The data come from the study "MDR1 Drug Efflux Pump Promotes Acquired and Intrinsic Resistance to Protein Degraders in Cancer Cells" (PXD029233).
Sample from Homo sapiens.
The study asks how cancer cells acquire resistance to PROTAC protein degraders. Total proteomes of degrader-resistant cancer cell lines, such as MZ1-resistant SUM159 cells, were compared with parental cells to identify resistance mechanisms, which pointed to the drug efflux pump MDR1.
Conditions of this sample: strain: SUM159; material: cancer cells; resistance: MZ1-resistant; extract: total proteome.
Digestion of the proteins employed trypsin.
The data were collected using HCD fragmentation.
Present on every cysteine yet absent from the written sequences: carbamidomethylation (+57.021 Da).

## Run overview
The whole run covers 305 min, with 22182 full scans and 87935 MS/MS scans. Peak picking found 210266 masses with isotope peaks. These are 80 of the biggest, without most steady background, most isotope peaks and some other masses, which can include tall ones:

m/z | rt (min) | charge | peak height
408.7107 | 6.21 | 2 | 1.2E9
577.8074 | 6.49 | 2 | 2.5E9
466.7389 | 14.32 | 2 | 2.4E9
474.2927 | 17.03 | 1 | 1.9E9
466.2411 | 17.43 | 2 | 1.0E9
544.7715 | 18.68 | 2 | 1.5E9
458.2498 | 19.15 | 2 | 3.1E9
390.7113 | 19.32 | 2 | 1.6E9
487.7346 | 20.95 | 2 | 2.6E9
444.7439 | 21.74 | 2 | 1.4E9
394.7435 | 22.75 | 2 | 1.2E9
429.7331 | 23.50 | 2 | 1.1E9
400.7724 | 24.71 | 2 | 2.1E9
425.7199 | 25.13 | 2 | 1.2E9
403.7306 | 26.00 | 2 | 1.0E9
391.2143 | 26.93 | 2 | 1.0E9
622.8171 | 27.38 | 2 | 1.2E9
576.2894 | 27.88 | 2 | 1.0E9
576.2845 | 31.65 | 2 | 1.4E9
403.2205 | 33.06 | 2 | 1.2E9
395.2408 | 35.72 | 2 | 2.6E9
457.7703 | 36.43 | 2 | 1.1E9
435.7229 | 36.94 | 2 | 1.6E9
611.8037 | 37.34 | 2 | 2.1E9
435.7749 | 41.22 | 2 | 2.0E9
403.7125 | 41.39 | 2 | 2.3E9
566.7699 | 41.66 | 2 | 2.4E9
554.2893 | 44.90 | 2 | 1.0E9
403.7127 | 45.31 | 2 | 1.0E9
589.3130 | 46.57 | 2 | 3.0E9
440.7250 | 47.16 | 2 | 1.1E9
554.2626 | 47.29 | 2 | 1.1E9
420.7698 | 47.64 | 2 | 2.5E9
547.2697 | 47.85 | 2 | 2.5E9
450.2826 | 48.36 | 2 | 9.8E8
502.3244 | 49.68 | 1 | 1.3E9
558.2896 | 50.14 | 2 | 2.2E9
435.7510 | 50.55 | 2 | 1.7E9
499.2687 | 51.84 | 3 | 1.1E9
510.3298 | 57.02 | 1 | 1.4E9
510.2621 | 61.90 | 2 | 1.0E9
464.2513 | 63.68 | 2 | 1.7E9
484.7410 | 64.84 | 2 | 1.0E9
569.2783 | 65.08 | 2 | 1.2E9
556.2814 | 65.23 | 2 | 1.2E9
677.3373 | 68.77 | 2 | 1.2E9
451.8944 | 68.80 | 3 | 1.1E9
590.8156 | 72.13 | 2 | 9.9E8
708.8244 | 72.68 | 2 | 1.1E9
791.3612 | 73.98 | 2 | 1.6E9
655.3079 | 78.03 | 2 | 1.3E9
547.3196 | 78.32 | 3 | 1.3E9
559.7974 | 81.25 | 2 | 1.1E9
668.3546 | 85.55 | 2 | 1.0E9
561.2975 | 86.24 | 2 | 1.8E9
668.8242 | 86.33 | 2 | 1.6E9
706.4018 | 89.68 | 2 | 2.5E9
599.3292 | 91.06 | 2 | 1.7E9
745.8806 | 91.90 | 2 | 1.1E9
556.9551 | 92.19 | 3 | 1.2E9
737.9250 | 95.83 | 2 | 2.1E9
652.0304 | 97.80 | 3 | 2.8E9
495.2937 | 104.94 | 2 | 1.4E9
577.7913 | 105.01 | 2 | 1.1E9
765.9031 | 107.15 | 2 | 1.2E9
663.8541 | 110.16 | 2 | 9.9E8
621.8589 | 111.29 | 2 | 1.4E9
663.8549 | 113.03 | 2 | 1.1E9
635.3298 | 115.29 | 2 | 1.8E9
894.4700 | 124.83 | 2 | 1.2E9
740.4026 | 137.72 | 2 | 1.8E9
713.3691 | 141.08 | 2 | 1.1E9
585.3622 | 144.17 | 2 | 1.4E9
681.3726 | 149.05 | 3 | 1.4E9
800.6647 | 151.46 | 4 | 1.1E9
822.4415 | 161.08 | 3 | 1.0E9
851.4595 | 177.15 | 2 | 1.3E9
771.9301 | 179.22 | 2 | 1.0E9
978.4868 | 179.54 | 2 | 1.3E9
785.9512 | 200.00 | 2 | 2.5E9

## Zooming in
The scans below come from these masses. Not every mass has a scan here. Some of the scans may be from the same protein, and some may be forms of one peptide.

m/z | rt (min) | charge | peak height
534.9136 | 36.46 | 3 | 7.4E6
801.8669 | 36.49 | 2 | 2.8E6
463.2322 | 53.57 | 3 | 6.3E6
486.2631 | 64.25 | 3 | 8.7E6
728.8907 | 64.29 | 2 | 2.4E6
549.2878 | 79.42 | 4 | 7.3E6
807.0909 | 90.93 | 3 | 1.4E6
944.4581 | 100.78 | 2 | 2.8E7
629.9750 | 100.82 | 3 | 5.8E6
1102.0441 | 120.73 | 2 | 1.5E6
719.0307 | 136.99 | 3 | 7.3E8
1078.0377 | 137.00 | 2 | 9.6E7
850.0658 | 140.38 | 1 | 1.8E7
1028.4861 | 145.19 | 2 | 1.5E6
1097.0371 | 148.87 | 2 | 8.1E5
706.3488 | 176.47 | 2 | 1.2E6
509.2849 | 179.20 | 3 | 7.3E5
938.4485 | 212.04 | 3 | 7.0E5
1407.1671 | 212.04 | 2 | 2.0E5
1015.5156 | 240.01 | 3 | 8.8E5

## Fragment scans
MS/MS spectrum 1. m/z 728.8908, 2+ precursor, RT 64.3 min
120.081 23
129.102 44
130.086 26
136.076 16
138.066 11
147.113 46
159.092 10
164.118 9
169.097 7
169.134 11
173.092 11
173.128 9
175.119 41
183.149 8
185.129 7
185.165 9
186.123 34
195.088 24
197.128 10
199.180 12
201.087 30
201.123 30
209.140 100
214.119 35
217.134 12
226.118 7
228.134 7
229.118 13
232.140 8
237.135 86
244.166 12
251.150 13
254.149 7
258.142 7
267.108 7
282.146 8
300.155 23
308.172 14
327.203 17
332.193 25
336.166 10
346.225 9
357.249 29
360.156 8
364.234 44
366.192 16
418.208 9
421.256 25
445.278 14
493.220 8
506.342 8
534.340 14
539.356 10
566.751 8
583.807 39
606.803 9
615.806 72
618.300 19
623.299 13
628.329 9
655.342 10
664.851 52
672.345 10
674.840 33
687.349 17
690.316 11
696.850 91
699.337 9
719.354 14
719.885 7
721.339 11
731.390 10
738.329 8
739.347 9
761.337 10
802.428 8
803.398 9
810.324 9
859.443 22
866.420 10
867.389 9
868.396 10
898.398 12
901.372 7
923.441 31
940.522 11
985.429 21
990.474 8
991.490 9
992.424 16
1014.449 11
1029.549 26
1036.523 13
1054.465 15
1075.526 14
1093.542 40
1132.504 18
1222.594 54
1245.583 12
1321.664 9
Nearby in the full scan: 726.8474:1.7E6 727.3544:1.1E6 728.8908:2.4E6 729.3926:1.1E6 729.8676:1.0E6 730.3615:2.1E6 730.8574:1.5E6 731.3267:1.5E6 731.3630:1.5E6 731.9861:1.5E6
Identified fragments: 175.12 [y1], 618.30 [y5], 719.35 [y6], 866.42 [y7], 923.44 [y8], 1036.52 [y9], 1093.54 [y10], 615.81 [y11++], 672.35 [y12++], 364.23 [b3], 421.26 [b4], 534.34 [b5], 859.44 [y8-CH4SO], 1029.55 [y10-CH4SO], 1075.53 [y10-H2O], 583.81 [y11-CH4SO++], 606.80 [y11-H2O++], 346.23 [b3-H2O], 199.18 [a2], 506.34 [a5], 719.89 [parent-H2O++], 228.13 [int. GLG], 308.17 [int. LHG], 120.08 [imm(F)]
Best hit: ILHGLGFTPAM[Oxidation]QR [99%]

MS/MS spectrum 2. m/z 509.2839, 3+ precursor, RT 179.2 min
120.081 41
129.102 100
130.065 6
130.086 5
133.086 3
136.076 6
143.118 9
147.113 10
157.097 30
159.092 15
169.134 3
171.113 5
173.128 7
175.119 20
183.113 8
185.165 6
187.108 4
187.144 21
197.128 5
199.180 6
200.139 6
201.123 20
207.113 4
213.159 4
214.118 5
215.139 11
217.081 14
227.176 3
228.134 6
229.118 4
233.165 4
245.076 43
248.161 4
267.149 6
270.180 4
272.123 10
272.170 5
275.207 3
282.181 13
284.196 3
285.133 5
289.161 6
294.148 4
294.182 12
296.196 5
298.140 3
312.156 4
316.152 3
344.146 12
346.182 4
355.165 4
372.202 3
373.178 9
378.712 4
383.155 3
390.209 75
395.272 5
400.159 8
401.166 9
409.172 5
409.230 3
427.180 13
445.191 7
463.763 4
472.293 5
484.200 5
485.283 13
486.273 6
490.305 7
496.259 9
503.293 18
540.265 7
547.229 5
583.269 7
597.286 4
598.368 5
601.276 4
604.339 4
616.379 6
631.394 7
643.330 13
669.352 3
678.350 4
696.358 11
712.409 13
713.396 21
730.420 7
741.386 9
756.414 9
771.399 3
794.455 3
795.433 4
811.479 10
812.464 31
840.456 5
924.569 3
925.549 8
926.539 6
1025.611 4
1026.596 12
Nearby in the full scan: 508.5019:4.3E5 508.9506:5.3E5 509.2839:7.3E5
Identified fragments: 175.12 [y1], 289.16 [y2], 390.21 [y3], 503.29 [y4], 616.38 [y5], 713.40 [y6], 812.46 [y7], 925.55 [y8], 1026.60 [y9], 157.10 [b2], 272.12 [b3], 401.17 [b4], 601.28 [b6], 372.20 [y3-H2O], 373.18 [y3-NH3], 485.28 [y4-H2O], 486.27 [y4-NH3], 598.37 [y5-H2O], 794.46 [y7-H2O], 383.16 [b4-H2O], 583.27 [b6-H2O], 696.36 [b7-H2O], 795.43 [b8-H2O], 129.10 [a2], 173.13 [int. VT-CO], 183.11 [int. VT-H2O], 185.17 [int. IV-CO], 187.14 [int. TI-CO], 197.13 [int. TI-H2O], 199.18 [int. IL-CO], 201.12 [int. VT], 213.16 [int. IV], 215.14 [int. TI], 217.08 [int. DE-CO], 227.18 [int. IL], 229.12 [int. EV], 245.08 [int. DE], 344.15 [int. VDE], 445.19 [int. DEVT]
Best hit: GVDEVTIVN[Ammonia-loss]ILTNR [50%]

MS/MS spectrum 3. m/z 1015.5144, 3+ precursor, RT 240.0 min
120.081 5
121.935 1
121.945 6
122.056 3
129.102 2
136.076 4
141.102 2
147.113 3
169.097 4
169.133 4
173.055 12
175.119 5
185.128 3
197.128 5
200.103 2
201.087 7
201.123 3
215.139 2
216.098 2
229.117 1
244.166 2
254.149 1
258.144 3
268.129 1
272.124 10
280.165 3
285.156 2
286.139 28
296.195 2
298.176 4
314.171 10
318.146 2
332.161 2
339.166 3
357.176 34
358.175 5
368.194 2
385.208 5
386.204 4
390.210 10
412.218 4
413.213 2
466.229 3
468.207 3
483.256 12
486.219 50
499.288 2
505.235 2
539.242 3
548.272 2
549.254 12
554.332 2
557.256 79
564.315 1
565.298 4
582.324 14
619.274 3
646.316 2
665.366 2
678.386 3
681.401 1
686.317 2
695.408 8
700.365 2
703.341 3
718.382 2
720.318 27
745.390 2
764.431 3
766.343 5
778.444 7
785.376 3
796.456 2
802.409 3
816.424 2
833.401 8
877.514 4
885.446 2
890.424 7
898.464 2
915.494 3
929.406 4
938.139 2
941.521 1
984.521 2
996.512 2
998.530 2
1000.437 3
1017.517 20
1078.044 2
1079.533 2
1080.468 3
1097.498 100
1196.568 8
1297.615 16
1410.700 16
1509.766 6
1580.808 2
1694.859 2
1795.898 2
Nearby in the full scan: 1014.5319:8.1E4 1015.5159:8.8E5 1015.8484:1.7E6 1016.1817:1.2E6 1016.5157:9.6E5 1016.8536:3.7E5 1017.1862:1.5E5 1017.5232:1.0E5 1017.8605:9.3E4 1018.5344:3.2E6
Identified fragments: 175.12 [y1], 390.21 [y3], 505.24 [y4], 619.27 [y5], 766.34 [y6], 929.41 [y7], 1000.44 [y8], 1097.50 [y9], 549.25 [y9++], 1196.57 [y10], 1297.62 [y11], 1410.70 [y12], 1509.77 [y13], 1580.81 [y14], 1694.86 [y15], 1795.90 [y16], 996.51 [y18++], 1078.04 [y19++], 173.06 [b1], 286.14 [b2], 357.18 [b3], 486.22 [b4], 557.26 [b5], 720.32 [b6], 833.40 [b7], 890.42 [b8], 1080.47 [y9-NH3], 268.13 [b2-H2O], 339.17 [b3-H2O], 468.21 [b4-H2O], 539.24 [b5-H2O], 258.14 [a2], 141.10 [int. PA-CO], 169.10 [int. PA], 169.13 [int. PV-CO], 185.13 [int. IA], 197.13 [int. PV], 201.09 [int. AE], 201.12 [int. VT], 215.14 [int. IT], 216.10 [int. TN], 272.12 [int. AEA], 280.17 [int. PVT-H2O], 285.16 [int. NAV], 298.18 [int. PVT], 314.17 [int. IAE], 318.15 [int. GYP], 332.16 [int. PAY], 385.21 [int. IAEA], 386.20 [int. VTNA], 412.22 [int. PVTN], 483.26 [int. PVTNA], 582.32 [int. PVTNAV], 120.08 [imm(F)], 136.08 [imm(Y)]
Best hit: [Carbamyl]-EIAEAYLGYPVTNAVITVPAYFNDSQR [90%]

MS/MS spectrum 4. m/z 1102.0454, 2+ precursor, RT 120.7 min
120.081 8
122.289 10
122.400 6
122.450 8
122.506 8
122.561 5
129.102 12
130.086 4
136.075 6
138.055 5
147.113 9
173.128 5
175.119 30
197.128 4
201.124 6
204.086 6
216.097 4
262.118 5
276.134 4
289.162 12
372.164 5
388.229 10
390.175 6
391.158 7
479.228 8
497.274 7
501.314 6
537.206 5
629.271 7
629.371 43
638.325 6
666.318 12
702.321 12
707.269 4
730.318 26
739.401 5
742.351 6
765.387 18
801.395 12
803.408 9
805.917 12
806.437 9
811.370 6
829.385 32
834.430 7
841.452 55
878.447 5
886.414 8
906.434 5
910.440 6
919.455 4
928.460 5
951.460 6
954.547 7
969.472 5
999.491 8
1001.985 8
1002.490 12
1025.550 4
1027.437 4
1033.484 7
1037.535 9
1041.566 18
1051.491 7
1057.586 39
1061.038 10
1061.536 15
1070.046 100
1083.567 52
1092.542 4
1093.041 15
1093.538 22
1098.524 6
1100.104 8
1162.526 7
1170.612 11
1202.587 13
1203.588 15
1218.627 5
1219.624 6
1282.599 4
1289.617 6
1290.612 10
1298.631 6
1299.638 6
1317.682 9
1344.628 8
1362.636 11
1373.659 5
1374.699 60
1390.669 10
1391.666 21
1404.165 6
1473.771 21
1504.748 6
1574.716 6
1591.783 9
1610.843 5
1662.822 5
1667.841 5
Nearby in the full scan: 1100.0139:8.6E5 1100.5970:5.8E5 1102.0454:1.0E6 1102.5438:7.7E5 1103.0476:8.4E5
Identified fragments: 175.12 [y1], 289.16 [y2], 388.23 [y3], 501.31 [y4], 629.37 [y5], 841.45 [y7], 954.55 [y8], 1041.57 [y9], 1170.61 [y10], 1317.68 [y11], 1374.70 [y12], 1473.77 [y13], 1610.84 [y14], 805.92 [y14++], 1667.84 [y15], 834.43 [y15++], 951.46 [y17++], 1001.99 [y18++], 201.12 [b2], 730.32 [b7], 829.39 [b8], 886.41 [b9], 1033.48 [b10], 1162.53 [b11], 1362.64 [b13], 1574.72 [b15], 666.32 [b7-CH4SO], 765.39 [b8-CH4SO], 811.37 [b8-H2O], 969.47 [b10-CH4SO], 1098.52 [b11-CH4SO], 1298.63 [b13-CH4SO], 1344.63 [b13-H2O], 173.13 [a2], 702.32 [a7], 801.40 [a8], 1070.05 [parent-CH4SO++], 1093.04 [parent-H2O++], 1093.54 [parent-NH3++], 120.08 [imm(F)], 1002.49 [y18++ iso1], 1299.64 [b13-CH4SO iso1]
Best hit: SLTM[Oxidation]SGHVGFESLPDQLVNR [99%]

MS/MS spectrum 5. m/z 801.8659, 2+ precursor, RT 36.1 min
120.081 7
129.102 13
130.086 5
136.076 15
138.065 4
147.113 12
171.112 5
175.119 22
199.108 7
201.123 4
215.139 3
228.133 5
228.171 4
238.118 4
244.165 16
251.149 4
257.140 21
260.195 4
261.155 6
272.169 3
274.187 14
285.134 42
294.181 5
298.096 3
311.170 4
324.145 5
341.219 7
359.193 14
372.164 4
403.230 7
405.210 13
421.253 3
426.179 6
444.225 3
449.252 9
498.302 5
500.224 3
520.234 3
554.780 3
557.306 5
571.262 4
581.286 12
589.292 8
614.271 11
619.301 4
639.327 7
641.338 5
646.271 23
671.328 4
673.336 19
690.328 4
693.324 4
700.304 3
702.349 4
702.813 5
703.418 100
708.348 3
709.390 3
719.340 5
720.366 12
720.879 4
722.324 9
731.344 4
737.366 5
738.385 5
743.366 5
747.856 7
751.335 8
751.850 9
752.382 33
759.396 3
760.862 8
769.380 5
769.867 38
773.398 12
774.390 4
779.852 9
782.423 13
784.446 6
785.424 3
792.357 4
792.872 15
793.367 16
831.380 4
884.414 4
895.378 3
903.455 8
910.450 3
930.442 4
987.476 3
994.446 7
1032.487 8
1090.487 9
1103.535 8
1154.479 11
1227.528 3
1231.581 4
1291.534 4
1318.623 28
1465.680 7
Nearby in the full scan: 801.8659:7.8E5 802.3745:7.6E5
Identified fragments: 175.12 [y1], 405.21 [y3], 520.23 [y4], 619.30 [y5], 895.38 [y7], 994.45 [y8], 1154.48 [y9], 1291.53 [y10], 646.27 [y10++], 702.81 [y11++], 751.34 [y12++], 199.11 [b2], 449.25 [b4], 708.35 [b6], 831.38 [y7-CH4SO], 614.27 [y10-CH4SO++], 719.34 [y12-CH4SO++], 294.18 [b3-H2O], 690.33 [b6-H2O], 171.11 [a2], 421.25 [a4], 769.87 [parent-CH4SO++]
Best hit: TPLHCVM[Oxidation]EVDTER [99%]

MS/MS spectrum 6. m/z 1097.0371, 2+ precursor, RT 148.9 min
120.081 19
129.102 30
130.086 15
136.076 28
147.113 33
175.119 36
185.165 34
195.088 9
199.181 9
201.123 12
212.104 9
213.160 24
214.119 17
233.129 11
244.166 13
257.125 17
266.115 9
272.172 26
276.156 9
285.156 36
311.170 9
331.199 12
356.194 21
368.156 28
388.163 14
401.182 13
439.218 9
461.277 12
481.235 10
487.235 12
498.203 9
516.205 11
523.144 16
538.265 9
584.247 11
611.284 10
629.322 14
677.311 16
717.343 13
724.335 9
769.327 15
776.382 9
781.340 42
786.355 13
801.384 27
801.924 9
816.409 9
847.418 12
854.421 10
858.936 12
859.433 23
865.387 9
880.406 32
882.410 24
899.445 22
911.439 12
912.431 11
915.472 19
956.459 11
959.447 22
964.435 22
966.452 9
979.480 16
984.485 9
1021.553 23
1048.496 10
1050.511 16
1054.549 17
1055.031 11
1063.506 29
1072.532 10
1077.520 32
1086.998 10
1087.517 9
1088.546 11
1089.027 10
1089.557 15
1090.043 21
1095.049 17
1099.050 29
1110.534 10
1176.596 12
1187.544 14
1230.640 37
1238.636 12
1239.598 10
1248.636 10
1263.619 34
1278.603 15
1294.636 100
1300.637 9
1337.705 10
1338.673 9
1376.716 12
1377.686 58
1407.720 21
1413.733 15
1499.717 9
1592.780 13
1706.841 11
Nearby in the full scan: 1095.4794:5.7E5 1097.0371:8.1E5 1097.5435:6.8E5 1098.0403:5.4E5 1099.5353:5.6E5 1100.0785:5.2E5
Identified fragments: 147.11 [y1], 781.34 [y7], 880.41 [y8], 979.48 [y9], 1050.51 [y10], 1294.64 [y12], 1407.72 [y13], 1706.84 [y16], 214.12 [b2], 285.16 [b3], 356.19 [b4], 487.24 [b5], 786.36 [b8], 899.45 [b9], 129.10 [y1-H2O], 130.09 [y1-NH3], 717.34 [y7-CH4SO], 816.41 [y8-CH4SO], 915.47 [y9-CH4SO], 1230.64 [y12-CH4SO], 584.25 [b6-NH3], 769.33 [b8-NH3], 882.41 [b9-NH3], 257.13 [int. NAA], 388.16 [int. NAAM], 120.08 [imm(F)]
Best hit: VNAAMNGQLPFAVVGSM[Oxidation]DEVK [99%]

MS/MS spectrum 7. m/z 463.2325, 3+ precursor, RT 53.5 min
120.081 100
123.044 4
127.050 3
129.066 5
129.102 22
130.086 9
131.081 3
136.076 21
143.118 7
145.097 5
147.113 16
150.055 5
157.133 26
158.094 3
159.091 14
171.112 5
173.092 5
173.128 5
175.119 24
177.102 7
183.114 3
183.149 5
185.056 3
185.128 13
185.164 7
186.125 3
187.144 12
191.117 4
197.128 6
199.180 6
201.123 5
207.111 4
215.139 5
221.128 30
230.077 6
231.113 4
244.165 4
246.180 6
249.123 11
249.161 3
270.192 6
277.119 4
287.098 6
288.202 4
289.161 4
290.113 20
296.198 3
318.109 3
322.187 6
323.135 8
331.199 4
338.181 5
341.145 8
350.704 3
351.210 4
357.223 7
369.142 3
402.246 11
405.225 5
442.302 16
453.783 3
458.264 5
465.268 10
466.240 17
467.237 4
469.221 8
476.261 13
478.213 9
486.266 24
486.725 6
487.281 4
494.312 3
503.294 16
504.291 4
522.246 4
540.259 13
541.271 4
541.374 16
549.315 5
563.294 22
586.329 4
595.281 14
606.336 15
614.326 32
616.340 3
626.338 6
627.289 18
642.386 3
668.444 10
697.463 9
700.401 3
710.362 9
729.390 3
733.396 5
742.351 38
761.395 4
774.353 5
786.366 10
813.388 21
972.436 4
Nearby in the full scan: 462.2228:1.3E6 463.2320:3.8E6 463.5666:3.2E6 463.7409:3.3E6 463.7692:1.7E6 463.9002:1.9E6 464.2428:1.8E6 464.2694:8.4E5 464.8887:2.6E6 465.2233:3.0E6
Identified fragments: 175.12 [y1], 322.19 [y2], 469.22 [y3], 540.26 [y4], 627.29 [y5], 774.35 [y6], 270.19 [b2], 357.22 [b3], 486.27 [b4], 614.33 [b5], 761.40 [b6], 158.09 [y1-NH3], 405.23 [y3-CH4SO], 476.26 [y4-CH4SO], 522.25 [y4-H2O], 563.29 [y5-CH4SO], 710.36 [y6-CH4SO], 586.33 [a5], 733.40 [a6], 120.08 [imm(F)]
Best hit: RISEQFSAM[Oxidation]FR [99%]

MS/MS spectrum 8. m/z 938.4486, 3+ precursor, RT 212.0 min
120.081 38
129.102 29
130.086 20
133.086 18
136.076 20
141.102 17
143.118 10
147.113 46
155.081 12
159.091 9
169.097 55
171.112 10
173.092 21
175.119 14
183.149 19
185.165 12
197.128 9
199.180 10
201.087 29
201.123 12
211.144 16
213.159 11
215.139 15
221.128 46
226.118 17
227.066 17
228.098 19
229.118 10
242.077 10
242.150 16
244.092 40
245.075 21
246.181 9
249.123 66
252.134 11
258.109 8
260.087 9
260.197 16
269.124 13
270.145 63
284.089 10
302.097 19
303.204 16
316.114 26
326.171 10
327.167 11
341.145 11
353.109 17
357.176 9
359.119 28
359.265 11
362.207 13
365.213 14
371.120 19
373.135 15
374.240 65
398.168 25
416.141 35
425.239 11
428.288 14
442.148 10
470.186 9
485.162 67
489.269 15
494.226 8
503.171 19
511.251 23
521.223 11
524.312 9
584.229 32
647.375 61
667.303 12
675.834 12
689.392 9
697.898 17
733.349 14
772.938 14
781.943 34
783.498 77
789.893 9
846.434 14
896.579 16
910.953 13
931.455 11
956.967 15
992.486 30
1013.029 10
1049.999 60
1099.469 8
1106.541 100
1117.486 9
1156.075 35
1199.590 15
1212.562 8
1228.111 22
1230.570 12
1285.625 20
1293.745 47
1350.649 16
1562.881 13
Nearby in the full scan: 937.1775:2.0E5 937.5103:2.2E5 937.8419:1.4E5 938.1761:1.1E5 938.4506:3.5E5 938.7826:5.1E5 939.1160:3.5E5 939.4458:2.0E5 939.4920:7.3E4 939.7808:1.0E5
Identified fragments: 147.11 [y1], 246.18 [y2], 303.20 [y3], 374.24 [y4], 489.27 [y5], 675.83 [y12++], 733.35 [y13++], 789.89 [y14++], 846.43 [y15++], 910.95 [y16++], 992.49 [y17++], 1050.00 [y18++], 1106.54 [y19++], 1156.08 [y20++], 1199.59 [y21++], 1228.11 [y22++], 1285.63 [y23++], 244.09 [b2], 359.12 [b3], 416.14 [b4], 503.17 [b5], 129.10 [y1-H2O], 130.09 [y1-NH3], 485.16 [b5-H2O], 584.23 [b6-H2O], 242.08 [int. DGS-H2O], 260.09 [int. DGS], 284.09 [int. EDG-H2O], 302.10 [int. EDG], 357.18 [int. IDQ], 521.22 [int. IDYE], 136.08 [imm(Y)]
Best hit: [Carbamyl]-AEDGSVIDYELIDQDARDLYDAGVK [85%]

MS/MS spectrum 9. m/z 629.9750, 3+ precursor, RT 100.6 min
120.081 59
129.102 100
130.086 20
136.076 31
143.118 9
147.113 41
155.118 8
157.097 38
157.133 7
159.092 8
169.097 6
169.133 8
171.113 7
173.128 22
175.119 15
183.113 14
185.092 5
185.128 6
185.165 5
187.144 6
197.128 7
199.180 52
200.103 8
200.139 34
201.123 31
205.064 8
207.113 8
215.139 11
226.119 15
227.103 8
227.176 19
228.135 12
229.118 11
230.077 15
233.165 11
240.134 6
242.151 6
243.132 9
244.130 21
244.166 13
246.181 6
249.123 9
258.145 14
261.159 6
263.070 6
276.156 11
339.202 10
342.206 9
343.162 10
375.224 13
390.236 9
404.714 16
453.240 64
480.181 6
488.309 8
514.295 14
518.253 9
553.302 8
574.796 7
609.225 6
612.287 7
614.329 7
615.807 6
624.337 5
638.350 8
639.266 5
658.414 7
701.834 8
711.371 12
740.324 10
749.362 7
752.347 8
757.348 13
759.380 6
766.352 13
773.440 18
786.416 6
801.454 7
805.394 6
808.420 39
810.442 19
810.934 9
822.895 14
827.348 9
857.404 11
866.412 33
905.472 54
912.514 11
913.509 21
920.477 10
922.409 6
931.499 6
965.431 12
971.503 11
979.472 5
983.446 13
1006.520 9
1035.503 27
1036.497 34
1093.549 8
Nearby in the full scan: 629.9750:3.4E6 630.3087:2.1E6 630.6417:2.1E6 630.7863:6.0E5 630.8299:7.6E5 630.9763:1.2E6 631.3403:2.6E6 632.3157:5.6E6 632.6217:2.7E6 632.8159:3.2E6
Identified fragments: 147.11 [y1], 246.18 [y2], 390.24 [y4], 553.30 [y5], 624.34 [y6], 711.37 [y7], 808.42 [y8], 404.71 [y8++], 905.47 [y9], 453.24 [y9++], 1006.52 [y10], 1093.55 [y11], 615.81 [y12++], 701.83 [y14++], 766.35 [y15++], 822.90 [y16++], 866.41 [y17++], 157.10 [b1], 244.13 [b2], 983.45 [b9], 130.09 [y1-NH3], 757.35 [y15-H2O++], 857.40 [y17-H2O++], 226.12 [b2-H2O], 339.20 [b3-H2O], 965.43 [b9-H2O], 129.10 [a1], 173.13 [int. SL-CO], 183.11 [int. SL-H2O], 185.09 [int. PS], 201.12 [int. SL], 215.14 [int. LE-CO], 243.13 [int. LE], 136.08 [imm(Y)]
Best hit: [Carbamyl]-LSLEGDHSTPPSAYGSVK [90%]

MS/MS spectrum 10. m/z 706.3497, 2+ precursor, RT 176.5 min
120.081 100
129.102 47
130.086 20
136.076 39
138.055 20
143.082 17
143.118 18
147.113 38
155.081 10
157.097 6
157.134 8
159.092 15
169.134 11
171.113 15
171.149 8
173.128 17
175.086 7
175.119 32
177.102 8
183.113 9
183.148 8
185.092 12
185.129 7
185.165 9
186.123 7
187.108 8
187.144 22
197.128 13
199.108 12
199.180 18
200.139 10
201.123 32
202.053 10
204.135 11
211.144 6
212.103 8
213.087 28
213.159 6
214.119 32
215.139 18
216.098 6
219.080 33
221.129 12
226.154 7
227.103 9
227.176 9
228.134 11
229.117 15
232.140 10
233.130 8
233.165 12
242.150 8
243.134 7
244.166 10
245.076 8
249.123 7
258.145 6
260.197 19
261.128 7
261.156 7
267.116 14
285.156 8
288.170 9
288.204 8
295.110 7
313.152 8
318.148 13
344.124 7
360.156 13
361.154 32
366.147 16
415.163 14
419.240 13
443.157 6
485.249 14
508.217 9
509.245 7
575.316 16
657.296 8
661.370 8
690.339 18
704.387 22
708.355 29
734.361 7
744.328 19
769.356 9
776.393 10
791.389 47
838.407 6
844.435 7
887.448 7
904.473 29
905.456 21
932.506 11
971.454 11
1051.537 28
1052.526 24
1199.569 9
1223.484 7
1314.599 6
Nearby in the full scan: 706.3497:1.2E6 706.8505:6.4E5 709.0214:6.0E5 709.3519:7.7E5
Identified fragments: 147.11 [y1], 260.20 [y2], 575.32 [y5], 690.34 [y6], 791.39 [y7], 904.47 [y8], 1051.54 [y9], 143.08 [b1], 214.12 [b2], 361.15 [b3], 508.22 [b4], 129.10 [y1-H2O], 130.09 [y1-NH3], 887.45 [y8-NH3], 186.12 [a2], 366.15 [int. AM[Oxidation]F], 509.25 [int. M[Oxidation]FLT], 120.08 [imm(F)]
Best hit: [Carbamyl]-VAM[Oxidation]FLTDSNNIK [85%]

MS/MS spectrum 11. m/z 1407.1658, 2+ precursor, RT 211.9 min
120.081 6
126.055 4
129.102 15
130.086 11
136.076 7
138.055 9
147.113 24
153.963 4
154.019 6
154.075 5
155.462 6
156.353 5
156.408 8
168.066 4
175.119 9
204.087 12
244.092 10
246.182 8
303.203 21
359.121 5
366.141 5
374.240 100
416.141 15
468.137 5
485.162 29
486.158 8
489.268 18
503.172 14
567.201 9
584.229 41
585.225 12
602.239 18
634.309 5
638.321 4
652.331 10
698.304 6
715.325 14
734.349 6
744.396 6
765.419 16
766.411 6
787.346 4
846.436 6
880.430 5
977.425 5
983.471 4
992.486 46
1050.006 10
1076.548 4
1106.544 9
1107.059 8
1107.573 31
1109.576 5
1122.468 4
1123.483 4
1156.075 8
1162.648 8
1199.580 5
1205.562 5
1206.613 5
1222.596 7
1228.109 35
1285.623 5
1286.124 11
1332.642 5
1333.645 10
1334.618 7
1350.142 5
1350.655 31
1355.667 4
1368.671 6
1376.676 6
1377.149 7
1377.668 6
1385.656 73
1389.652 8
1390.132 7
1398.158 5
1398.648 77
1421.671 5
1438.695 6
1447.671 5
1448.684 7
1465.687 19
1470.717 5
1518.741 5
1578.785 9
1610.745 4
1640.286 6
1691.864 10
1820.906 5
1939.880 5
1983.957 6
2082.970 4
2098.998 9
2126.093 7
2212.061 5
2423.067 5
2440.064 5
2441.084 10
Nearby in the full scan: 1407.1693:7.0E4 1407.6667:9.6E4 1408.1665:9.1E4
Same neutral mass as scan 8, in a different charge state and at about the same time. Recurring here: that scan's y15++, y17++, y18++, y19++, y20++, y21++, y22++ and y23++.
Identified fragments: 147.11 [y1], 246.18 [y2], 303.20 [y3], 374.24 [y4], 489.27 [y5], 652.33 [y6], 765.42 [y7], 880.43 [y8], 1107.57 [y10], 1222.60 [y11], 1350.66 [y12], 1465.69 [y13], 1578.79 [y14], 1691.86 [y15], 846.44 [y15++], 1820.91 [y16], 1983.96 [y17], 992.49 [y17++], 2099.00 [y18], 1050.01 [y18++], 2212.06 [y19], 1106.54 [y19++], 1156.08 [y20++], 1199.58 [y21++], 1228.11 [y22++], 1285.62 [y23++], 1350.14 [y24++], 244.09 [b2], 359.12 [b3], 416.14 [b4], 503.17 [b5], 602.24 [b6], 715.33 [b7], 1122.47 [b10], 2440.06 [b21], 129.10 [y1-H2O], 130.09 [y1-NH3], 634.31 [y6-H2O], 1205.56 [y11-NH3], 1332.64 [y12-H2O], 1333.65 [y12-NH3], 1447.67 [y13-H2O], 1448.68 [y13-NH3], 983.47 [y17-H2O++], 485.16 [b5-H2O], 584.23 [b6-H2O], 2423.07 [b21-NH3], 1398.16 [parent-H2O++], 1398.65 [parent-NH3++], 136.08 [imm(Y)], 1286.12 [y23++ iso1], 2441.08 [b21 iso1]
Best hit: [Carbamyl]-AEDGSVIDYELIDQDARDLYDAGVK [90%]

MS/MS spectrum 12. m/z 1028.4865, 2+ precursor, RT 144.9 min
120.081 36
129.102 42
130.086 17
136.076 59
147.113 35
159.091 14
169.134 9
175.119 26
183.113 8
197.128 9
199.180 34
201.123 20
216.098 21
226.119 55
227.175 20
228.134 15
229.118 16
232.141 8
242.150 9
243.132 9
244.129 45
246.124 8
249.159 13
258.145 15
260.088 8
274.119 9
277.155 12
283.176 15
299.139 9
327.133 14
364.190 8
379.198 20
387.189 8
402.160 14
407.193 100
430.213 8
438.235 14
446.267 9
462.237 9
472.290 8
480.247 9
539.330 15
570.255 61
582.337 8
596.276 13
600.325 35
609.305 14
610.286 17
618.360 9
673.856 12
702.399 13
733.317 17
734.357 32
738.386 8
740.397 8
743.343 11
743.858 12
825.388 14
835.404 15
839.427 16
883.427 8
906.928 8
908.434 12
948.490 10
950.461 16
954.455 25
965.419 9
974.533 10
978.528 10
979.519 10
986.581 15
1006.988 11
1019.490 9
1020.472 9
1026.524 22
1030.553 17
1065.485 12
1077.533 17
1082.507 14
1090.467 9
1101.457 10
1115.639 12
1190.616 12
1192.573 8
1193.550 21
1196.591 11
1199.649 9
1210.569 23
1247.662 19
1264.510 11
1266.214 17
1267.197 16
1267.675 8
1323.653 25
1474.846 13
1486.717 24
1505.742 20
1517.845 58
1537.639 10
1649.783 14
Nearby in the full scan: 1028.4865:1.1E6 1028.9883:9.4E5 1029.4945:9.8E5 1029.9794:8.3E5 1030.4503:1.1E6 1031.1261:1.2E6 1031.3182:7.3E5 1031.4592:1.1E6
Identified fragments: 147.11 [y1], 438.24 [y3], 610.29 [y5], 738.39 [y6], 839.43 [y7], 954.46 [y8], 1082.51 [y9], 1210.57 [y10], 1323.65 [y11], 1486.72 [y12], 743.86 [y12++], 1649.78 [y13], 825.39 [y13++], 906.93 [y14++], 244.13 [b2], 407.19 [b3], 570.26 [b4], 733.32 [b5], 129.10 [y1-H2O], 130.09 [y1-NH3], 258.15 [y2-NH3], 1065.49 [y9-NH3], 1193.55 [y10-NH3], 226.12 [b2-H2O], 379.20 [a3], 1019.49 [parent-H2O++], 242.15 [int. IQ], 249.16 [int. LY-CO], 277.16 [int. LY], 299.14 [int. YY-CO], 327.13 [int. YY], 136.08 [imm(Y)]
Best hit: [Carbamyl]-SLYYYIQQDTKGDYQK [90%]

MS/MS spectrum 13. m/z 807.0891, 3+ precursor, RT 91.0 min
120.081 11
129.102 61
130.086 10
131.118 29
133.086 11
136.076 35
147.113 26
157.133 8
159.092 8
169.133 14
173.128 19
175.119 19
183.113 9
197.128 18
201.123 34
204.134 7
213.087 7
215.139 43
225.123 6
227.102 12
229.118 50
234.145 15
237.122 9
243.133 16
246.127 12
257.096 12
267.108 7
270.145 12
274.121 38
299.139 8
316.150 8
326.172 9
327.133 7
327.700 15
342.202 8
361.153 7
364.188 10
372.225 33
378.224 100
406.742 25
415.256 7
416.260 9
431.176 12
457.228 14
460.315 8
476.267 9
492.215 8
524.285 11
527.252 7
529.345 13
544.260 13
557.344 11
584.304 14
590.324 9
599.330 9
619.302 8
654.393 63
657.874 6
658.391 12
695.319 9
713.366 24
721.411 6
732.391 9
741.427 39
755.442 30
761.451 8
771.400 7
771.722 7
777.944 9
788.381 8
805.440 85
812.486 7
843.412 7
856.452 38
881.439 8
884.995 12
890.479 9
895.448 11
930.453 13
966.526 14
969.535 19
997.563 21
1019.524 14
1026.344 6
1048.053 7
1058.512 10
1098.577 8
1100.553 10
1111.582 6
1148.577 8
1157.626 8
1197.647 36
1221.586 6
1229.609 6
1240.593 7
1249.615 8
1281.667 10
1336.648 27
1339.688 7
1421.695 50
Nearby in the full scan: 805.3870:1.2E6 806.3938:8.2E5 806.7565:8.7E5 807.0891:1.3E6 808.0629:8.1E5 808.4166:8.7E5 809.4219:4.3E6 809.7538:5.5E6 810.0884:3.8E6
Identified fragments: nothing assigned
Best hit: no reliable match

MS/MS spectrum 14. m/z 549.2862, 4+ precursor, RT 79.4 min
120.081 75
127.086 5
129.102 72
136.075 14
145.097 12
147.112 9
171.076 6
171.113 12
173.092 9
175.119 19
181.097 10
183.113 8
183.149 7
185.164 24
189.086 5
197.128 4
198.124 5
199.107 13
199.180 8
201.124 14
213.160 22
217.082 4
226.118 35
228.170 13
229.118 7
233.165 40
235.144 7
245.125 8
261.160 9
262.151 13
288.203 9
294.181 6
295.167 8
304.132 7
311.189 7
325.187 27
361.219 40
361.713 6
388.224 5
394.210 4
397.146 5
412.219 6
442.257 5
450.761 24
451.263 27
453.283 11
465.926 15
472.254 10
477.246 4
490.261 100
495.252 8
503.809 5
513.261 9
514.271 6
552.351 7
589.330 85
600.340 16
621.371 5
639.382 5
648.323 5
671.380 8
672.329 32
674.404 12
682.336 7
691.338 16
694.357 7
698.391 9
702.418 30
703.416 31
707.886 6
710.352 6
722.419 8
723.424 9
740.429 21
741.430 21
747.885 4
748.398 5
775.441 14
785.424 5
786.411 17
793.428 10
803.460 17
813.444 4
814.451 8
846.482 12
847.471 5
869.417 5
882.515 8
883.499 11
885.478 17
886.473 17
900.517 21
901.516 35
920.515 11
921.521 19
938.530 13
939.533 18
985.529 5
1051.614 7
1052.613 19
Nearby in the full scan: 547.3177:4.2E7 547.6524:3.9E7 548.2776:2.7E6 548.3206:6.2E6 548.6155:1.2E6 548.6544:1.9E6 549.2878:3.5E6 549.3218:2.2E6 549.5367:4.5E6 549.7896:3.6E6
Identified fragments: 147.11 [y1], 674.40 [y6], 775.44 [y7], 388.22 [y7++], 846.48 [y8], 173.09 [b2], 710.35 [b13++], 129.10 [y1-H2O], 600.34 [y5-NH3], 145.10 [a2], 120.08 [imm(F)]
Best hit: ATSEIFHSQSFLATGSNLRK [90%]

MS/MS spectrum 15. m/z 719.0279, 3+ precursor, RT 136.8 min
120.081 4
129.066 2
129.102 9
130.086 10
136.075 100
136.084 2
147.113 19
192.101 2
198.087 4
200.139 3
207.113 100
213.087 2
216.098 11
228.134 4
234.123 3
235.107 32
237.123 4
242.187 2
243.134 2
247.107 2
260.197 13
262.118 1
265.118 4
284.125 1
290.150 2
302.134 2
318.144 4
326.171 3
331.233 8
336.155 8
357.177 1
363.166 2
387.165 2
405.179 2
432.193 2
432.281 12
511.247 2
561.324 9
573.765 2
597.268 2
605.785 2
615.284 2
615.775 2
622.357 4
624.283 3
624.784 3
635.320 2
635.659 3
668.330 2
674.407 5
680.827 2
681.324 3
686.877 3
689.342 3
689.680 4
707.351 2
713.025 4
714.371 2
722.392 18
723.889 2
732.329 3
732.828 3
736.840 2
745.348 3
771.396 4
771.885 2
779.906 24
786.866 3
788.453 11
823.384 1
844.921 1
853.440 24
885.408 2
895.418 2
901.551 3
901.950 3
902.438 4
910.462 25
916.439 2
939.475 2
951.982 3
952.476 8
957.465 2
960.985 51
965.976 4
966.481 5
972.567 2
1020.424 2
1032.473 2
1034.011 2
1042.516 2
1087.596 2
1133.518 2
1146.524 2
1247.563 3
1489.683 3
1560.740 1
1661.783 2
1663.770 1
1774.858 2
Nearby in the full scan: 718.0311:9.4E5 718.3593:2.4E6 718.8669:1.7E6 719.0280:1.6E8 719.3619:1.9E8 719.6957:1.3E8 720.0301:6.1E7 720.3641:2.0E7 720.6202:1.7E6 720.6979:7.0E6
Identified fragments: 147.11 [y1], 260.20 [y2], 331.23 [y3], 432.28 [y4], 561.32 [y5], 674.41 [y6], 788.45 [y7], 972.57 [y9], 1087.60 [y10], 622.36 [y11++], 686.88 [y12++], 722.39 [y13++], 779.91 [y14++], 853.44 [y15++], 910.46 [y16++], 960.99 [y17++], 1042.52 [y18++], 235.11 [b2], 336.16 [b3], 597.27 [b5], 129.10 [y1-H2O], 130.09 [y1-NH3], 242.19 [y2-H2O], 771.40 [y14-NH3++], 844.92 [y15-NH3++], 901.95 [y16-NH3++], 951.98 [y17-H2O++], 952.48 [y17-NH3++], 1034.01 [y18-NH3++], 318.14 [b3-H2O], 732.33 [b13-H2O++], 732.83 [b13-NH3++], 207.11 [a2], 713.03 [parent-H2O+++], 198.09 [int. TN-H2O], 200.14 [int. LN-CO], 216.10 [int. TN], 228.13 [int. LN], 234.12 [int. NF-CO], 237.12 [int. YT-CO], 243.13 [int. IE], 247.11 [int. YT-H2O], 262.12 [int. NF], 265.12 [int. YT], 284.13 [int. ETA-H2O], 302.13 [int. ETA], 357.18 [int. NIE], 363.17 [int. TNF], 120.08 [imm(F)], 136.08 [imm(Y)]
Best hit: AYTNFDAERDALNIETAIK [99%]

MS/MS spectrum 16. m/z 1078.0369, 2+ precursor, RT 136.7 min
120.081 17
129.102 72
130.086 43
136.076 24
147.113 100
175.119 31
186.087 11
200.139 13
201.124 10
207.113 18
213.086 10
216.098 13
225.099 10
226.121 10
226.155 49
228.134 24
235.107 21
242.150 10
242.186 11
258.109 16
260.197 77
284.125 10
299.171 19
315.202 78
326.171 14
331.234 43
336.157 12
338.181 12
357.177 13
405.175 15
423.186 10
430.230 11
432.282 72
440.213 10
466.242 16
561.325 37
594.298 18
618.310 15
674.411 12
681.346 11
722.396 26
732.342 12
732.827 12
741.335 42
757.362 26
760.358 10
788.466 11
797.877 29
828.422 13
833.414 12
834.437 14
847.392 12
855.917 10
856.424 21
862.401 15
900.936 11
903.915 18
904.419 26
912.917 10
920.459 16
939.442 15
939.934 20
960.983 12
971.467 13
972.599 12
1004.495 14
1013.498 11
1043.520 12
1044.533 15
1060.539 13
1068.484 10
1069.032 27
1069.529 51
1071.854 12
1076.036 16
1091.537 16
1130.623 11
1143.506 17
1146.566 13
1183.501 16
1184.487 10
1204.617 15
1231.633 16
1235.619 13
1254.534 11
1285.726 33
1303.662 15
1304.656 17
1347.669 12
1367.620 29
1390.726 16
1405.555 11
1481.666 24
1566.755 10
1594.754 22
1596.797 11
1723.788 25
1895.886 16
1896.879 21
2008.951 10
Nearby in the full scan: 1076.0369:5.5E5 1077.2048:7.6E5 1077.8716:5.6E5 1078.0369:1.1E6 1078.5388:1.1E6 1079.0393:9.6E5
The same neutral mass as scan 15, at another charge and at about the same time. Recurring here: scan 15's y1, y2, y3, y4, y5, y6, y13++ and y17++.
Identified fragments: 147.11 [y1], 260.20 [y2], 331.23 [y3], 432.28 [y4], 561.33 [y5], 674.41 [y6], 722.40 [y13++], 960.98 [y17++], 235.11 [b2], 336.16 [b3], 1068.48 [b9], 1183.50 [b10], 1254.53 [b11], 1367.62 [b12], 1481.67 [b13], 741.34 [b13++], 1594.75 [b14], 797.88 [b14++], 1723.79 [b15], 862.40 [b15++], 912.92 [b16++], 1895.89 [b17], 2008.95 [b18], 129.10 [y1-H2O], 130.09 [y1-NH3], 242.19 [y2-H2O], 732.83 [b13-NH3++], 903.92 [b16-H2O++], 904.42 [b16-NH3++], 939.44 [b17-H2O++], 939.93 [b17-NH3++], 207.11 [a2], 1566.76 [a14], 1069.03 [parent-H2O++], 1069.53 [parent-NH3++], 200.14 [int. LN-CO], 216.10 [int. TN], 228.13 [int. LN], 299.17 [int. ALN], 357.18 [int. NIE], 120.08 [imm(F)], 136.08 [imm(Y)], 1896.88 [b17 iso1]
Best hit: AYTNFDAERDALNIETAIK [99%]

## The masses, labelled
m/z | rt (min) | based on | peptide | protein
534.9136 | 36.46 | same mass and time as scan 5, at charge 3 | TPLHCVM[Oxidation]EVDTER | ABCF2
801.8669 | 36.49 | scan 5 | TPLHCVM[Oxidation]EVDTER | ABCF2
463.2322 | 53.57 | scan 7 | RISEQFSAM[Oxidation]FR | TUBB6
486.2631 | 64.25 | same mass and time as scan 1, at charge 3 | ILHGLGFTPAM[Oxidation]QR | ABCF2
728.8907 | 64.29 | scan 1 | ILHGLGFTPAM[Oxidation]QR | ABCF2
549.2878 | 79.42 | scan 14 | ATSEIFHSQSFLATGSNLRK | SEPTIN10
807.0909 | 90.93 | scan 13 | unlabelled | -
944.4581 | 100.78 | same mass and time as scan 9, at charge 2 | [Carbamyl]-LSLEGDHSTPPSAYGSVK | ANXA2 (or a close relative)
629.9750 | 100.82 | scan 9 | [Carbamyl]-LSLEGDHSTPPSAYGSVK | ANXA2 (or a close relative)
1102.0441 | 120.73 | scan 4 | SLTM[Oxidation]SGHVGFESLPDQLVNR | SEPTIN10
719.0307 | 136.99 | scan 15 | AYTNFDAERDALNIETAIK | ANXA2 (or a close relative)
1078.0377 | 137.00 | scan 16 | AYTNFDAERDALNIETAIK | ANXA2 (or a close relative)
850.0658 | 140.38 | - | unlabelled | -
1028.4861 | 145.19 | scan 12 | [Carbamyl]-SLYYYIQQDTKGDYQK | ANXA2 (or a close relative)
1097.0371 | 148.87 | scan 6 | VNAAMNGQLPFAVVGSM[Oxidation]DEVK | SEPTIN10
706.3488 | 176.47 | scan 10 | [Carbamyl]-VAM[Oxidation]FLTDSNNIK | KARS1
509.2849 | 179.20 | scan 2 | GVDEVTIVN[Ammonia-loss]ILTNR (only a guess) | ANXA2, if the peptide is right
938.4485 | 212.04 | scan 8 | [Carbamyl]-AEDGSVIDYELIDQDARDLYDAGVK | ANXA2
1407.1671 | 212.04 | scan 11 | [Carbamyl]-AEDGSVIDYELIDQDARDLYDAGVK | ANXA2
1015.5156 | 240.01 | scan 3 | [Carbamyl]-EIAEAYLGYPVTNAVITVPAYFNDSQR | HSPA1A

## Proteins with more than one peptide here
- Scans 1 and 5: 2 peptides of ATP-binding cassette sub-family F member 2 (ABCF2, Q9UG63). These scans cover residues 157-169 and 211-223 of its 623 residues.
- Scans 4, 6 and 14: 3 peptides of Septin-10 (SEPTIN10, Q9P0V9). These scans cover residues 40-59, 249-269 and 425-444 of its 454 residues.
- Scans 8, 9, 11, 12, 15 and 16: 4 peptides of Annexin A2 (ANXA2, P07355). These scans cover residues 11-47, 180-204 and 314-329 of its 339 residues. 3 of the peptides could also come from a close relative. Scan 2 may belong here too.